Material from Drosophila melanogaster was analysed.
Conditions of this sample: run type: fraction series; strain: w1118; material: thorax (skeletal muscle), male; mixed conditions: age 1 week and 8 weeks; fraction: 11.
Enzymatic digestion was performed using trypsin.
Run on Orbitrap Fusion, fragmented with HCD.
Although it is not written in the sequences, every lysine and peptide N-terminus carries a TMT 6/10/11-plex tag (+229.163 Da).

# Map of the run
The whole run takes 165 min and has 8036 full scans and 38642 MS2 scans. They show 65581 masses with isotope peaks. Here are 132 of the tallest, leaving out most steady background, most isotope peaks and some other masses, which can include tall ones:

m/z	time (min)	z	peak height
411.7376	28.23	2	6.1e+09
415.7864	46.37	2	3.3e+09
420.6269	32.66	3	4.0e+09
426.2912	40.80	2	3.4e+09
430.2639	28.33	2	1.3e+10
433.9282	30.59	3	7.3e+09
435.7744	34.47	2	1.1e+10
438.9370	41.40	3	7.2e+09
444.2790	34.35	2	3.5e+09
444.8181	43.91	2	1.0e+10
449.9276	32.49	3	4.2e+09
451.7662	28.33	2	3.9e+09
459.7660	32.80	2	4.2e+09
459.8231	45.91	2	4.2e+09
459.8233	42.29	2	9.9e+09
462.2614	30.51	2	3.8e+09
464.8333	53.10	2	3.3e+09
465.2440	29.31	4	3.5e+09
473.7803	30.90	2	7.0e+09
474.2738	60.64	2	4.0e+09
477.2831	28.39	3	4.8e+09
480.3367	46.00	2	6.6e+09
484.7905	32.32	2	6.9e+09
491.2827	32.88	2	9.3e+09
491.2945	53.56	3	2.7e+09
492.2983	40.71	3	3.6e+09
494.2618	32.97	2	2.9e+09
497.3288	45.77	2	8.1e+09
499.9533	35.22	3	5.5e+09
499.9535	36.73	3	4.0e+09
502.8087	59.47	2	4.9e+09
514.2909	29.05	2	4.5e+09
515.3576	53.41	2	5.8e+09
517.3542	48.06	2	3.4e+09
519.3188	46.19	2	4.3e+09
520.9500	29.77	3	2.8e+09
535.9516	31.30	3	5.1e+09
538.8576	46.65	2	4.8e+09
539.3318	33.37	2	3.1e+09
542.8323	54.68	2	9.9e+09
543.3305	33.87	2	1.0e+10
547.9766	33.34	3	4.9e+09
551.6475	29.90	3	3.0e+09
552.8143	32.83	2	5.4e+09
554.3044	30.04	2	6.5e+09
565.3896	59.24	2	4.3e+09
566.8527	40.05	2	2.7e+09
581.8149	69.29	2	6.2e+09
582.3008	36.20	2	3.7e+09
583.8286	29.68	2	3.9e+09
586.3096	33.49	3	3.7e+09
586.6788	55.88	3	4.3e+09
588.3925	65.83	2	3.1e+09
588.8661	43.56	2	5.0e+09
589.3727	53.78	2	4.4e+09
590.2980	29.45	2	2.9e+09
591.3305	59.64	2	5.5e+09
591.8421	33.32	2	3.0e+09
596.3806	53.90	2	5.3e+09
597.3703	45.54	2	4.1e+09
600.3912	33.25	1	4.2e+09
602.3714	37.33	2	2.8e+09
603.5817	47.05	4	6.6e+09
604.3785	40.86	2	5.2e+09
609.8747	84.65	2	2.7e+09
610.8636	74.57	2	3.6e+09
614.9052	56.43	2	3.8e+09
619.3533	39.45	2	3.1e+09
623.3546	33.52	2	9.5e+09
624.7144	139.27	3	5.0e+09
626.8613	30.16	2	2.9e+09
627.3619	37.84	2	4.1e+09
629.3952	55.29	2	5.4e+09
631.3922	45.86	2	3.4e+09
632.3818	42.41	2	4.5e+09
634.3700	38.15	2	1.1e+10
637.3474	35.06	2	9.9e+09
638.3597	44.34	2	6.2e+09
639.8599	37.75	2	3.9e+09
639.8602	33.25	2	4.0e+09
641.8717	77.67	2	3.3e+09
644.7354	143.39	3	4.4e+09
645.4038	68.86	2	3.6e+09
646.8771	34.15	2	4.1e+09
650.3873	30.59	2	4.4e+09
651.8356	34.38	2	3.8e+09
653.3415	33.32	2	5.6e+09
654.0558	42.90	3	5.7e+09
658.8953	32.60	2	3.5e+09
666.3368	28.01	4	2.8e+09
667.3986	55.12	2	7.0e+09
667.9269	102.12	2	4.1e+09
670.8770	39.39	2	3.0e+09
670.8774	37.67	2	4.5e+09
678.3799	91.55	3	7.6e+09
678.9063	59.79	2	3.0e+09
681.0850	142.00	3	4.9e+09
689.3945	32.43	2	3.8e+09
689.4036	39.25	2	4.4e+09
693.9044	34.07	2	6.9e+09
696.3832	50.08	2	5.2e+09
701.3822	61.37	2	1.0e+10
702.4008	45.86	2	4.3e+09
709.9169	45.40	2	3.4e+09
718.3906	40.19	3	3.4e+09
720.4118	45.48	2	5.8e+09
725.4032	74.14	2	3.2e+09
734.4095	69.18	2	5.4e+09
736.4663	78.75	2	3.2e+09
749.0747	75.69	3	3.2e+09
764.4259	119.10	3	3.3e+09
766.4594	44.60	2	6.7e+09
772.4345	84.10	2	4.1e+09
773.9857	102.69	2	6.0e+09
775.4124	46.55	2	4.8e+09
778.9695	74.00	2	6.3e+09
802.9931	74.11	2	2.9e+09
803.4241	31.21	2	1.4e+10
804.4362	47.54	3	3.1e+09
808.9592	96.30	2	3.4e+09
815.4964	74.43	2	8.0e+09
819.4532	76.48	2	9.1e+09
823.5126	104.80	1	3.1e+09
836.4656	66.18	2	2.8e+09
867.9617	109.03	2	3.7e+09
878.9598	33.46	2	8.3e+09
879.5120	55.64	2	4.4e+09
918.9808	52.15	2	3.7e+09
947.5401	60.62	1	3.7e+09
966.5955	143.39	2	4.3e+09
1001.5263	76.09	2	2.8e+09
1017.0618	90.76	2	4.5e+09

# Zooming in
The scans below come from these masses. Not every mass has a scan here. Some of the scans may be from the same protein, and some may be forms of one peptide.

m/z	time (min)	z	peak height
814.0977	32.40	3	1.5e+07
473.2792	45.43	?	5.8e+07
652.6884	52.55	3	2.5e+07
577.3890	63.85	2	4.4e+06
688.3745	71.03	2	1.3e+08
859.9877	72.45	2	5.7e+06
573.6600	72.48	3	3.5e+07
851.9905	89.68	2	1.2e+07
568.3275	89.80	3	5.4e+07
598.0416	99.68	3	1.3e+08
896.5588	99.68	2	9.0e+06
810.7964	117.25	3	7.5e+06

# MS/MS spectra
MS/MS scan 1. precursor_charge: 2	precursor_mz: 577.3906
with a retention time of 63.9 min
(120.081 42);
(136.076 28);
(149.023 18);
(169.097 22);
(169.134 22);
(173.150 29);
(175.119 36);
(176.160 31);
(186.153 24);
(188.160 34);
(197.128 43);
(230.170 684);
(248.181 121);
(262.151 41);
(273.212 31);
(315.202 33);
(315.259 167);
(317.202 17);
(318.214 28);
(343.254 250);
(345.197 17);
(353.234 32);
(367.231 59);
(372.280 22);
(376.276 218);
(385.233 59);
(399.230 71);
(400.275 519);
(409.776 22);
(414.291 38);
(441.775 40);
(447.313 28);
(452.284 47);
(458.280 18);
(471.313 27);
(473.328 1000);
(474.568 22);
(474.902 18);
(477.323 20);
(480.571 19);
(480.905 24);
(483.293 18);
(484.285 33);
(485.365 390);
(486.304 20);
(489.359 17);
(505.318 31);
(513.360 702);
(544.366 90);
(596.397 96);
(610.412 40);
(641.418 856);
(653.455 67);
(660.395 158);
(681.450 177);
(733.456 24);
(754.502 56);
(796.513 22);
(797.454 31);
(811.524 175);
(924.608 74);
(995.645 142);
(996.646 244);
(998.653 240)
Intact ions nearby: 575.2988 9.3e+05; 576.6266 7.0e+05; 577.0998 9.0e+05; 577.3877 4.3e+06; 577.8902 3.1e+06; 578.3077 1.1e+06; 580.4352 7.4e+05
Rank 1: LGLPAPK
Confidence: 99%
From: Equilibrative nucleoside transporter 2, isoform A (Ent2, Q9VMB6)
Fragment annotation: 169.10 (internal-PA), 230.17 (cleaved tag), 315.26 (a1), 343.25 (b1), 372.28 (a2), 376.28 (y1), 400.28 (b2), 473.33 (y2), 485.37 (a3), 513.36 (b3), 544.37 (y3), 610.41 (b4), 641.42 (y4), 653.46 (a5), 681.45 (b5), 754.50 (y5), 811.52 (y6)

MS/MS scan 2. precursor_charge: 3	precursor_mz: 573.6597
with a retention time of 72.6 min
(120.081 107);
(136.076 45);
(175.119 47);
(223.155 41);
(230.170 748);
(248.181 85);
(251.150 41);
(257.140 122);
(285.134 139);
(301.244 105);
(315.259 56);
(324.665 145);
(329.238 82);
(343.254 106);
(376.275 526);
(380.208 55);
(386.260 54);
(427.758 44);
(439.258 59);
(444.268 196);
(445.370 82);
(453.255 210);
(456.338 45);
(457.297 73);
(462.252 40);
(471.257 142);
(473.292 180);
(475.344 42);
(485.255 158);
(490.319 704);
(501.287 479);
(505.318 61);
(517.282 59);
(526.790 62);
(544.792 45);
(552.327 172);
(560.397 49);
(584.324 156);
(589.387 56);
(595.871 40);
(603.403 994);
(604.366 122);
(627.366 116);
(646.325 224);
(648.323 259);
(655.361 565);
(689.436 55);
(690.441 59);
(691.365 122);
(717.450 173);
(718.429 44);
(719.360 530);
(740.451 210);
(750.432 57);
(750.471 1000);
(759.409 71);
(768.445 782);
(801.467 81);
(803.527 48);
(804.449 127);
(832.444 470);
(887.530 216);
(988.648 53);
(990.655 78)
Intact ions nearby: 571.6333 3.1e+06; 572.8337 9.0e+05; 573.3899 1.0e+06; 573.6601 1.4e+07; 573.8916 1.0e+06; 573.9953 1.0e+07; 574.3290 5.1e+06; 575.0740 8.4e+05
Rank 1: VGDM[+15.9949]ALHFLNK
Confidence: 99%
From: T-complex protein 1 subunit theta (CCT8, Q7K3J0)
Fragment annotation: 120.08 (immonium F), 223.16 (internal-LH-CO), 230.17 (cleaved tag), 251.15 (internal-LH), 257.14 (internal-HF-CO), 285.13 (internal-HF), 301.24 (a1), 329.24 (b1), 376.28 (y1), 386.26 (b2), 444.27 (y5^2+), 473.29 (a3), 485.26 (b7^2+), 490.32 (y2), 501.29 (b3), 552.33 (precursor-CH4SO^3+), 584.32 (b4-CH4SO), 603.40 (y3), 648.32 (b4), 655.36 (b5-CH4SO), 691.37 (a5), 719.36 (b5), 750.47 (y4), 768.45 (b6-CH4SO), 804.45 (a6), 832.44 (b6), 887.53 (y5)

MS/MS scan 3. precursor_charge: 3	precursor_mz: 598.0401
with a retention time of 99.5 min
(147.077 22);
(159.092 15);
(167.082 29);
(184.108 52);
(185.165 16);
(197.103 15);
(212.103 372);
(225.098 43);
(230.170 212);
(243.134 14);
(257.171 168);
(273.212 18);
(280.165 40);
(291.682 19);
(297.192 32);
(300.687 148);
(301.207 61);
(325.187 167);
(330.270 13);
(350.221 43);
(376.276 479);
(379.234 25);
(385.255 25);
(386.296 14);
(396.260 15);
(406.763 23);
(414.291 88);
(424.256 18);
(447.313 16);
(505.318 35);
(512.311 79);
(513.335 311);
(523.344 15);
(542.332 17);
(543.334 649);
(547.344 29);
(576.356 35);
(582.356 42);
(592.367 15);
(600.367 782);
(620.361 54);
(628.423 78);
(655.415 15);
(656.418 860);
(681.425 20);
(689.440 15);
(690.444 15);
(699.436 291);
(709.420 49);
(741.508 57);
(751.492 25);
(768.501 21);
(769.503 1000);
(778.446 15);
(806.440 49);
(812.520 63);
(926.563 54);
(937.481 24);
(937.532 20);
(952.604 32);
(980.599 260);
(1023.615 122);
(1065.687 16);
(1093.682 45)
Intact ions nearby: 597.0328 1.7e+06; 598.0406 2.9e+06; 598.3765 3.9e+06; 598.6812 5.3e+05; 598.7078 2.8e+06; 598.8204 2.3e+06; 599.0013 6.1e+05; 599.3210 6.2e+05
Rank 1: ALEILPNLVSHK
Confidence: 99%
From: T-complex protein 1 subunit theta (CCT8, Q7K3J0)
Fragment annotation: 184.11 (internal-PN-CO), 197.10 (internal-SH-CO), 212.10 (internal-PN), 225.10 (internal-SH), 230.17 (cleaved tag), 243.13 (internal-LE), 257.17 (y2^2+), 273.21 (a1), 291.68 (y3-H2O^2+), 300.69 (y3^2+), 301.21 (b1), 325.19 (internal-LPN), 350.22 (y4^2+), 376.28 (y1), 386.30 (a2), 406.76 (y5^2+), 414.29 (b2), 424.26 (internal-PNLV), 512.31 (y7^2+), 513.34 (y2), 543.33 (b3), 582.36 (y3-H2O), 592.37 (precursor-NH3^3+), 600.37 (y3), 628.42 (a4), 656.42 (b4), 681.43 (y4-H2O), 699.44 (y4), 741.51 (a5), 751.49 (b5-H2O), 769.50 (b5), 812.52 (y5), 926.56 (y6), 952.60 (a7), 980.60 (b7), 1023.62 (y7), 1065.69 (a8), 1093.68 (b8)

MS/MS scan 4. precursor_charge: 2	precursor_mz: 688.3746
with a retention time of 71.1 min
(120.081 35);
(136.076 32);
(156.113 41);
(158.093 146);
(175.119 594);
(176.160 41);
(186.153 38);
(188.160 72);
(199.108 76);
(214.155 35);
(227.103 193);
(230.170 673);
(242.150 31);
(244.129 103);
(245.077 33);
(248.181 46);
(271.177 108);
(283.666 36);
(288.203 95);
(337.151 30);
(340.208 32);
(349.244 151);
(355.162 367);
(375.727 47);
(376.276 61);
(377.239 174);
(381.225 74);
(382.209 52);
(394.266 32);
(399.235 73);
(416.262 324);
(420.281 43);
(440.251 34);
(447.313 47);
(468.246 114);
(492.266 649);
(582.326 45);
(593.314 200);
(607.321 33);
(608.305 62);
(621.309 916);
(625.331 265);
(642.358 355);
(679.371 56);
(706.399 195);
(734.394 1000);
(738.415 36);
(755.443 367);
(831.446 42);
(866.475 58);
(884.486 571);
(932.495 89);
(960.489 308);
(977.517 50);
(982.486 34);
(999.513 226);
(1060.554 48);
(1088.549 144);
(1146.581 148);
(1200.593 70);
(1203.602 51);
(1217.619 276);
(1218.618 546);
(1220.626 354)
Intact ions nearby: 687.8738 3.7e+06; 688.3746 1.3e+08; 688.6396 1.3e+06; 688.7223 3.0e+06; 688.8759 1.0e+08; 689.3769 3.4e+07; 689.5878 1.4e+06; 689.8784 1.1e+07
Rank 1: FDELPEQLR
Confidence: 99%
From: GH01974p (Nepl15, Q95U74)
Fragment annotation: 120.08 (immonium F), 158.09 (y1-NH3), 175.12 (y1), 199.11 (internal-PE-CO), 214.16 (internal-QL-CO), 227.10 (internal-PE), 230.17 (cleaved tag), 242.15 (internal-QL), 245.08 (internal-DE), 271.18 (y2-NH3), 288.20 (y2), 337.15 (internal-PEQ-H2O), 349.24 (a1), 355.16 (internal-PEQ), 377.24 (b1), 399.24 (y3-NH3), 416.26 (y3), 468.25 (internal-LPEQ), 492.27 (b2), 593.31 (a3), 621.31 (b3), 625.33 (y5-NH3), 642.36 (y5), 679.37 (precursor-H2O^2+), 706.40 (a4), 734.39 (b4), 738.42 (y6-NH3), 755.44 (y6), 831.45 (b5), 866.48 (y7-H2O), 884.49 (y7), 932.50 (a6), 960.49 (b6), 982.49 (y8-NH3), 999.51 (y8), 1060.55 (a7), 1088.55 (b7)

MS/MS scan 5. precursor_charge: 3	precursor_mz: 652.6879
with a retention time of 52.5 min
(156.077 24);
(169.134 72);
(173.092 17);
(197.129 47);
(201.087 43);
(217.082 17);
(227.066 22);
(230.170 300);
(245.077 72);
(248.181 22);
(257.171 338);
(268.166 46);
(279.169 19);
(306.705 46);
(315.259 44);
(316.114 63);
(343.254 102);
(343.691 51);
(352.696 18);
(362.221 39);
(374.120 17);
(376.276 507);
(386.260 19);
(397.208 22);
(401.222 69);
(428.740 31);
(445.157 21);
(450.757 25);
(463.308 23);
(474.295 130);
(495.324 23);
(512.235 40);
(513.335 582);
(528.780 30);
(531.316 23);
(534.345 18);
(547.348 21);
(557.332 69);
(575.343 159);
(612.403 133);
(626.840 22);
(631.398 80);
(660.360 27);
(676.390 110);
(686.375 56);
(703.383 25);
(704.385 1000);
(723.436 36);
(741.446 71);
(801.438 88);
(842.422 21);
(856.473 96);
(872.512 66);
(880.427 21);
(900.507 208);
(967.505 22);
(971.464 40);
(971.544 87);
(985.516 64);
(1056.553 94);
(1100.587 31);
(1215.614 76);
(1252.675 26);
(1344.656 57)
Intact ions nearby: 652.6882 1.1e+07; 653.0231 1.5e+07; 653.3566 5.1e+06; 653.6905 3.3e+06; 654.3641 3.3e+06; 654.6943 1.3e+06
Rank 1: LMTEPVAEDEVHK
Confidence: 99%
From: GH01974p (Nepl15, Q95U74)
Fragment annotation: 169.13 (internal-PV-CO), 173.09 (internal-AE-CO), 197.13 (internal-PV), 201.09 (internal-AE), 217.08 (internal-ED-CO), 227.07 (internal-ED-H2O), 230.17 (cleaved tag), 245.08 (internal-ED), 257.17 (y2^2+), 268.17 (internal-PVA), 306.71 (y3^2+), 315.26 (a1), 316.11 (internal-AED), 343.25 (b1), 362.22 (y4-H2O^2+), 374.12 (internal-EDE), 376.28 (y1), 397.21 (internal-EPVA), 428.74 (y5^2+), 445.16 (internal-AEDE), 474.30 (b2), 495.32 (y2-H2O), 512.24 (internal-PVAED), 513.34 (y2), 528.78 (y7^2+), 547.35 (a3), 557.33 (b3-H2O), 575.34 (b3), 612.40 (y3), 626.84 (y9^2+), 676.39 (a4), 686.38 (b4-H2O), 704.39 (b4), 723.44 (y4-H2O), 741.45 (y4), 801.44 (b5), 856.47 (y5), 872.51 (a6), 900.51 (b6), 967.51 (y6-H2O), 971.54 (b7), 985.52 (y6), 1056.55 (y7), 1100.59 (b8), 1215.61 (b9), 1252.68 (y9), 1344.66 (b10)

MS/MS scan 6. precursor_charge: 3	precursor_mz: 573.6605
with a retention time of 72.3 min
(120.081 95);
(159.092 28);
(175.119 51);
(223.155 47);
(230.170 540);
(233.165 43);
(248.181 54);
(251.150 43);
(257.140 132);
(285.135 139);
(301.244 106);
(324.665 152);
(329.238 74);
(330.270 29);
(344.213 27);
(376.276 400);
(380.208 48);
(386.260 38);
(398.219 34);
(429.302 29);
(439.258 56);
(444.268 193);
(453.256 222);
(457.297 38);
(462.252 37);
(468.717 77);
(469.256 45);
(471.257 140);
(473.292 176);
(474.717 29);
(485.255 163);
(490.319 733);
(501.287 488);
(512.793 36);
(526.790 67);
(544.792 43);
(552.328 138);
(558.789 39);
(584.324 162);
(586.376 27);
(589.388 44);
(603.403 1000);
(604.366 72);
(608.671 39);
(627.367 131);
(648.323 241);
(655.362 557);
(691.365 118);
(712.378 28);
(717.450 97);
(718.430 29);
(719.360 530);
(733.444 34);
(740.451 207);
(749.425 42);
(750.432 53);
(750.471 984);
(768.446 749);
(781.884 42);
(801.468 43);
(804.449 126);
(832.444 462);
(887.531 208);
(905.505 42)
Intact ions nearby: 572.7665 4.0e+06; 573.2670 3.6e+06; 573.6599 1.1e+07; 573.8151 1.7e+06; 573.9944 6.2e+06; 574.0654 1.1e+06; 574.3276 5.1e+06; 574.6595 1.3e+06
Same precursor as scan 2 and at about the same time. The peaks in common include that scan's b6, b7^2+, y1, y2, y3, y4, y5 and y5^2+.
Rank 1: VGDM[+15.9949]ALHFLNK
Confidence: 99%
From: T-complex protein 1 subunit theta (CCT8, Q7K3J0)
Fragment annotation: 120.08 (immonium F), 223.16 (internal-LH-CO), 230.17 (cleaved tag), 251.15 (internal-LH), 257.14 (internal-HF-CO), 285.14 (internal-HF), 301.24 (a1), 329.24 (b1), 376.28 (y1), 386.26 (b2), 398.22 (internal-LHF), 444.27 (y5^2+), 469.26 (internal-ALHF), 473.29 (a3), 485.26 (b7^2+), 490.32 (y2), 501.29 (b3), 552.33 (precursor-CH4SO^3+), 558.79 (b8^2+), 584.32 (b4-CH4SO), 586.38 (y3-NH3), 603.40 (y3), 648.32 (b4), 655.36 (b5-CH4SO), 691.37 (a5), 719.36 (b5), 733.44 (y4-NH3), 750.47 (y4), 768.45 (b6-CH4SO), 804.45 (a6), 832.44 (b6), 887.53 (y5), 905.51 (b7-CH4SO)

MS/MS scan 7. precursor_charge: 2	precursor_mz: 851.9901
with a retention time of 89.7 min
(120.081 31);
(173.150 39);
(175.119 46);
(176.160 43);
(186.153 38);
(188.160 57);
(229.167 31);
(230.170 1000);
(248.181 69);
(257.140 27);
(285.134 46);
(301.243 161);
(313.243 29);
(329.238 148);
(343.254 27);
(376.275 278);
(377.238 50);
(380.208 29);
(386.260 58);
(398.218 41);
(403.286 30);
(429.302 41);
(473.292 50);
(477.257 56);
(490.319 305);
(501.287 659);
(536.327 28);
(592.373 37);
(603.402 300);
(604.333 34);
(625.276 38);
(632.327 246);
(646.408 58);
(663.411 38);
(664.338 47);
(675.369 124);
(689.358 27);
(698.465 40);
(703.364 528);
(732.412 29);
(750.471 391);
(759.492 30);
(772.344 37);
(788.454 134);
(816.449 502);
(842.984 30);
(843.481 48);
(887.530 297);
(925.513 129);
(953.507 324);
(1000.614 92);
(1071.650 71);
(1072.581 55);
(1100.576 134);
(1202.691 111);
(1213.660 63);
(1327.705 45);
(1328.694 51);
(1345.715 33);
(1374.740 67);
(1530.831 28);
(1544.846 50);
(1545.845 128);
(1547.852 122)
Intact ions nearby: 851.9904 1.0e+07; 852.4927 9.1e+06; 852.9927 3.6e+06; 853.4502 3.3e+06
Against scan 2, this peptide measures about 15.99 Da lighter. Recurring here: that scan's b1, b2, b3, y1, y2, y3, y4 and y5. Moved by the same mass, divided by the ion's charge: that scan's b4 to 632.33, b5 to 703.36, b6 to 816.45, b7^2+ to 477.26.
Rank 1: VGDMALHFLNK
Confidence: 99%
From: T-complex protein 1 subunit theta (CCT8, Q7K3J0)
Fragment annotation: 120.08 (immonium F), 230.17 (cleaved tag), 257.14 (internal-HF-CO), 285.13 (internal-HF), 301.24 (a1), 329.24 (b1), 376.28 (y1), 386.26 (b2), 398.22 (internal-LHF), 473.29 (a3), 477.26 (b7^2+), 490.32 (y2), 501.29 (b3), 536.33 (y7^2+), 603.40 (y3), 604.33 (a4), 632.33 (b4), 675.37 (a5), 703.36 (b5), 750.47 (y4), 788.45 (a6), 816.45 (b6), 842.98 (precursor-H2O^2+), 843.48 (precursor-NH3^2+), 887.53 (y5), 925.51 (a7), 953.51 (b7), 1000.61 (y6), 1071.65 (y7), 1072.58 (a8), 1100.58 (b8), 1202.69 (y8), 1213.66 (b9), 1327.71 (b10), 1374.74 (y10)

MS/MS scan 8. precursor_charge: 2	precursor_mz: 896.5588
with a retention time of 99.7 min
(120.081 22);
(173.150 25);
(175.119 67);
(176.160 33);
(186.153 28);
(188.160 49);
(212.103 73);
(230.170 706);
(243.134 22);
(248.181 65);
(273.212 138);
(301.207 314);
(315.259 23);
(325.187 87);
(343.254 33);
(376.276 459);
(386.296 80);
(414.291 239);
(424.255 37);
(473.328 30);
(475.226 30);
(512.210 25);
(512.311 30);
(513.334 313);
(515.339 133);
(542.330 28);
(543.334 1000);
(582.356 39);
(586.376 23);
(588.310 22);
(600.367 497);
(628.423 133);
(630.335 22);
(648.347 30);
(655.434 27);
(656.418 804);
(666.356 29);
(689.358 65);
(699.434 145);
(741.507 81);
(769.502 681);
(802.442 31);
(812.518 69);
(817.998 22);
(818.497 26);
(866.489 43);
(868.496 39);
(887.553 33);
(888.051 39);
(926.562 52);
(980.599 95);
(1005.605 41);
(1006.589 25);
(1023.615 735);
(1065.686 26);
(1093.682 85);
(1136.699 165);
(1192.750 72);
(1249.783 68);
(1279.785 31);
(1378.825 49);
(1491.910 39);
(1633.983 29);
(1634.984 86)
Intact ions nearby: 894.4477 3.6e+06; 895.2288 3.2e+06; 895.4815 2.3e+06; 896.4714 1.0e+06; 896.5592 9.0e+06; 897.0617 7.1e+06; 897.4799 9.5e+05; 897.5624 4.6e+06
The same neutral mass as scan 3, at another charge and at about the same time. Recurring here: scan 3's y1, y2, y3, y4, y5, y6, y7 and y7^2+.
Rank 1: ALEILPNLVSHK
Confidence: 99%
From: T-complex protein 1 subunit theta (CCT8, Q7K3J0)
Fragment annotation: 212.10 (internal-PN), 230.17 (cleaved tag), 243.13 (internal-LE), 273.21 (a1), 301.21 (b1), 325.19 (internal-LPN), 376.28 (y1), 386.30 (a2), 414.29 (b2), 424.26 (internal-PNLV), 512.31 (y7^2+), 513.33 (y2), 515.34 (a3), 543.33 (b3), 582.36 (y3-H2O), 600.37 (y3), 628.42 (a4), 648.35 (internal-PNLVSH), 656.42 (b4), 699.43 (y4), 741.51 (a5), 769.50 (b5), 812.52 (y5), 887.55 (precursor-H2O^2+), 888.05 (precursor-NH3^2+), 926.56 (y6), 980.60 (b7), 1005.61 (y7-H2O), 1006.59 (y7-NH3), 1023.62 (y7), 1065.69 (a8), 1093.68 (b8), 1136.70 (y8), 1192.75 (b9), 1249.78 (y9), 1279.79 (b10), 1378.83 (y10), 1491.91 (y11)

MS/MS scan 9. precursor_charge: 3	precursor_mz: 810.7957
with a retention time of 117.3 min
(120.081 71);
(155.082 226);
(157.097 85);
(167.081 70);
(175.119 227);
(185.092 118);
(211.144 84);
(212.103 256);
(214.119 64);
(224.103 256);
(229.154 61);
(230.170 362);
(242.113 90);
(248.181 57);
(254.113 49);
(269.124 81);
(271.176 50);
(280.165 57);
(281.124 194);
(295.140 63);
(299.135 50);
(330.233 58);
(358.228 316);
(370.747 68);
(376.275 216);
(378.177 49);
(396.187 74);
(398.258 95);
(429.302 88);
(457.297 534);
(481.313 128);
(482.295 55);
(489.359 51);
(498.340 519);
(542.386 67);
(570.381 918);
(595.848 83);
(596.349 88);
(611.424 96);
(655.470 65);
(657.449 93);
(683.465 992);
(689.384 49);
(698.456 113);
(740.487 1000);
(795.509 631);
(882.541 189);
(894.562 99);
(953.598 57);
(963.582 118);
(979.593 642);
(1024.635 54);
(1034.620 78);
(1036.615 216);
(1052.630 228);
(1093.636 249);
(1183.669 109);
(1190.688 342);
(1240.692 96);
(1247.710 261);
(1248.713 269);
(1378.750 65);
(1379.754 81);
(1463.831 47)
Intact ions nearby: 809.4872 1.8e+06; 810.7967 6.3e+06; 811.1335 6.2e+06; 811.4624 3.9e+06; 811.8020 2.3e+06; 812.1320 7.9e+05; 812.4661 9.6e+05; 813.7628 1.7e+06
Rank 1: QVLLGPGSAMGPGGPSPSLPLIR
Confidence: 99%
From: Mitochondrial import receptor subunit TOM22 homolog (mge, Q9VZL1)
Fragment annotation: 155.08 (internal-GP), 157.10 (internal-PS-CO), 167.08 (internal-PS-H2O), 175.12 (y1), 185.09 (internal-PS), 211.14 (internal-LP), 212.10 (internal-GPG), 224.10 (internal-PGS-H2O), 230.17 (cleaved tag), 242.11 (internal-PGS), 269.12 (internal-GPGG), 271.18 (y2-NH3), 299.14 (internal-GPGS), 330.23 (a1), 358.23 (b1), 396.19 (internal-PGGPS), 398.26 (y7^2+), 429.30 (a2), 457.30 (b2), 481.31 (y4-NH3), 498.34 (y4), 542.39 (a3), 570.38 (b3), 595.85 (y12^2+), 596.35 (y12^2+ iso1), 611.42 (y5), 655.47 (a4), 683.47 (b4), 698.46 (y6), 740.49 (b5), 795.51 (y7), 882.54 (y8), 894.56 (b7), 963.58 (b8-H2O), 979.59 (y9), 1024.64 (a9), 1034.62 (b9-H2O), 1036.62 (y10), 1052.63 (b9), 1093.64 (y11), 1183.67 (b10), 1190.69 (y12), 1240.69 (b11), 1247.71 (y13), 1248.71 (y13 iso1), 1378.75 (y14), 1379.75 (y14 iso1)

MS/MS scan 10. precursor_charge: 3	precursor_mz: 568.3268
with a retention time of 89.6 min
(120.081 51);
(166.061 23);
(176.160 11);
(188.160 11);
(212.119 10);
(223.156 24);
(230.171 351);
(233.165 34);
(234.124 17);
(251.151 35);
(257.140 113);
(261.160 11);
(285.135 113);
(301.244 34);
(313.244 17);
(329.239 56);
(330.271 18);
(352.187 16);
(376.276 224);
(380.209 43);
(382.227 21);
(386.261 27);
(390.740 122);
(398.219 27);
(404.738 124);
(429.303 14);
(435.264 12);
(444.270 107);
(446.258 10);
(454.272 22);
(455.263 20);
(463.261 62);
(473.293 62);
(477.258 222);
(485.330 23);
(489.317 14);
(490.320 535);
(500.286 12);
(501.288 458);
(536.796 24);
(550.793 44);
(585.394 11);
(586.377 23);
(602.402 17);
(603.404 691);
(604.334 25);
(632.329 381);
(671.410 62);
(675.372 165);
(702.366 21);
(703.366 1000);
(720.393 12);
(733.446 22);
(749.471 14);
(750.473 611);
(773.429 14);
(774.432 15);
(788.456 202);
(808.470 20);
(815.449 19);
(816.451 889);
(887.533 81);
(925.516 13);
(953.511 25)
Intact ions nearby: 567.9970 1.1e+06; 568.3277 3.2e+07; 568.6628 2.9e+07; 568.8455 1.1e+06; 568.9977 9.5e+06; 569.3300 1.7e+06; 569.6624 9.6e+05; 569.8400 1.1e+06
The same neutral mass as scan 7, in a different charge state and at about the same time. The peaks in common include scan 7's b6, b7, b7^2+, y1, y2, y3, y4 and y5.
Rank 1: VGDMALHFLNK
Confidence: 99%
From: T-complex protein 1 subunit theta (CCT8, Q7K3J0)
Fragment annotation: 120.08 (immonium F), 223.16 (internal-LH-CO), 230.17 (cleaved tag), 233.17 (internal-FL-CO), 251.15 (internal-LH), 257.14 (internal-HF-CO), 261.16 (internal-FL), 285.14 (internal-HF), 301.24 (a1), 329.24 (b1), 376.28 (y1), 386.26 (b2), 398.22 (internal-LHF), 444.27 (y5^2+), 473.29 (a3), 477.26 (b7^2+), 490.32 (y2), 501.29 (b3), 550.79 (b8^2+), 585.39 (y3-H2O), 586.38 (y3-NH3), 603.40 (y3), 604.33 (a4), 632.33 (b4), 675.37 (a5), 703.37 (b5), 733.45 (y4-NH3), 750.47 (y4), 788.46 (a6), 816.45 (b6), 887.53 (y5), 925.52 (a7), 953.51 (b7)

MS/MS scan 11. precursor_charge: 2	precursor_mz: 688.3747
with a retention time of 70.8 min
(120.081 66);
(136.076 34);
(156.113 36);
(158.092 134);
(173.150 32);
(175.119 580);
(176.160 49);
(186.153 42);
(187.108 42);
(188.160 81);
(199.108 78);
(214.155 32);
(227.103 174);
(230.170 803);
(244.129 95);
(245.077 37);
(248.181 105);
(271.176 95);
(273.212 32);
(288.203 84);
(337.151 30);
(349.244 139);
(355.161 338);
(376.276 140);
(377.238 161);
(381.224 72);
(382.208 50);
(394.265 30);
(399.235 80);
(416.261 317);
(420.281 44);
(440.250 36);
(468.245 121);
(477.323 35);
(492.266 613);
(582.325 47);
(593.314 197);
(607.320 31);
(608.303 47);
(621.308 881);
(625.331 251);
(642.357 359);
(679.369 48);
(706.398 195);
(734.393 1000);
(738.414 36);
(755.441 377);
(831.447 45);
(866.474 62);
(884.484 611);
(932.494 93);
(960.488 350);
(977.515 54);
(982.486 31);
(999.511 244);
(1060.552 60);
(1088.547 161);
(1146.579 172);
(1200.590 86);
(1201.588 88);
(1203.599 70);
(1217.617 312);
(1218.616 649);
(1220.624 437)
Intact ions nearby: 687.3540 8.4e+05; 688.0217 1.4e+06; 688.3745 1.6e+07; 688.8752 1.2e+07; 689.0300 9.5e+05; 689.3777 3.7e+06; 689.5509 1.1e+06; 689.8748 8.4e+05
Same precursor as scan 4 and at about the same time. Recurring here: scan 4's b7, y1, y2, y3, y5, y6, y7 and y8.
Rank 1: FDELPEQLR
Confidence: 99%
From: GH01974p (Nepl15, Q95U74)
Fragment annotation: 120.08 (immonium F), 158.09 (y1-NH3), 175.12 (y1), 199.11 (internal-PE-CO), 227.10 (internal-PE), 230.17 (cleaved tag), 245.08 (internal-DE), 271.18 (y2-NH3), 288.20 (y2), 337.15 (internal-PEQ-H2O), 349.24 (a1), 355.16 (internal-PEQ), 377.24 (b1), 399.24 (y3-NH3), 416.26 (y3), 468.25 (internal-LPEQ), 492.27 (b2), 593.31 (a3), 621.31 (b3), 625.33 (y5-NH3), 642.36 (y5), 679.37 (precursor-H2O^2+), 706.40 (a4), 734.39 (b4), 738.41 (y6-NH3), 755.44 (y6), 831.45 (b5), 866.47 (y7-H2O), 884.48 (y7), 932.49 (a6), 960.49 (b6), 982.49 (y8-NH3), 999.51 (y8), 1060.55 (a7), 1088.55 (b7)

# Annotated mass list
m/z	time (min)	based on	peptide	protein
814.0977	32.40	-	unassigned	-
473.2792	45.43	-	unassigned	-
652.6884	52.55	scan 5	LMTEPVAEDEVHK	Nepl15
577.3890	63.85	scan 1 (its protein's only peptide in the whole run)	LGLPAPK	Ent2 (rests on one peptide)
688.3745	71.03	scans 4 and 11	FDELPEQLR	Nepl15
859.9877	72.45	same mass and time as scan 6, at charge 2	VGDM[+15.9949]ALHFLNK	CCT8
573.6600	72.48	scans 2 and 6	VGDM[+15.9949]ALHFLNK	CCT8
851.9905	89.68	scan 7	VGDMALHFLNK	CCT8
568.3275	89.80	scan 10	VGDMALHFLNK	CCT8
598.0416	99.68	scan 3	ALEILPNLVSHK	CCT8
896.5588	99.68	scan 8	ALEILPNLVSHK	CCT8
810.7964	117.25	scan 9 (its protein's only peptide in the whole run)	QVLLGPGSAMGPGGPSPSLPLIR	mge (rests on one peptide)

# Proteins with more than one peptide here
- Scans 2, 3, 6, 7, 8 and 10: 2 peptides of T-complex protein 1 subunit theta (CCT8, Q7K3J0). These scans cover residues 139-150 and 297-307 of its 546 residues.
- Scans 4, 5 and 11: 2 peptides of GH01974p (Nepl15, Q95U74). These scans cover residues 466-478 and 646-654 of its 686 residues.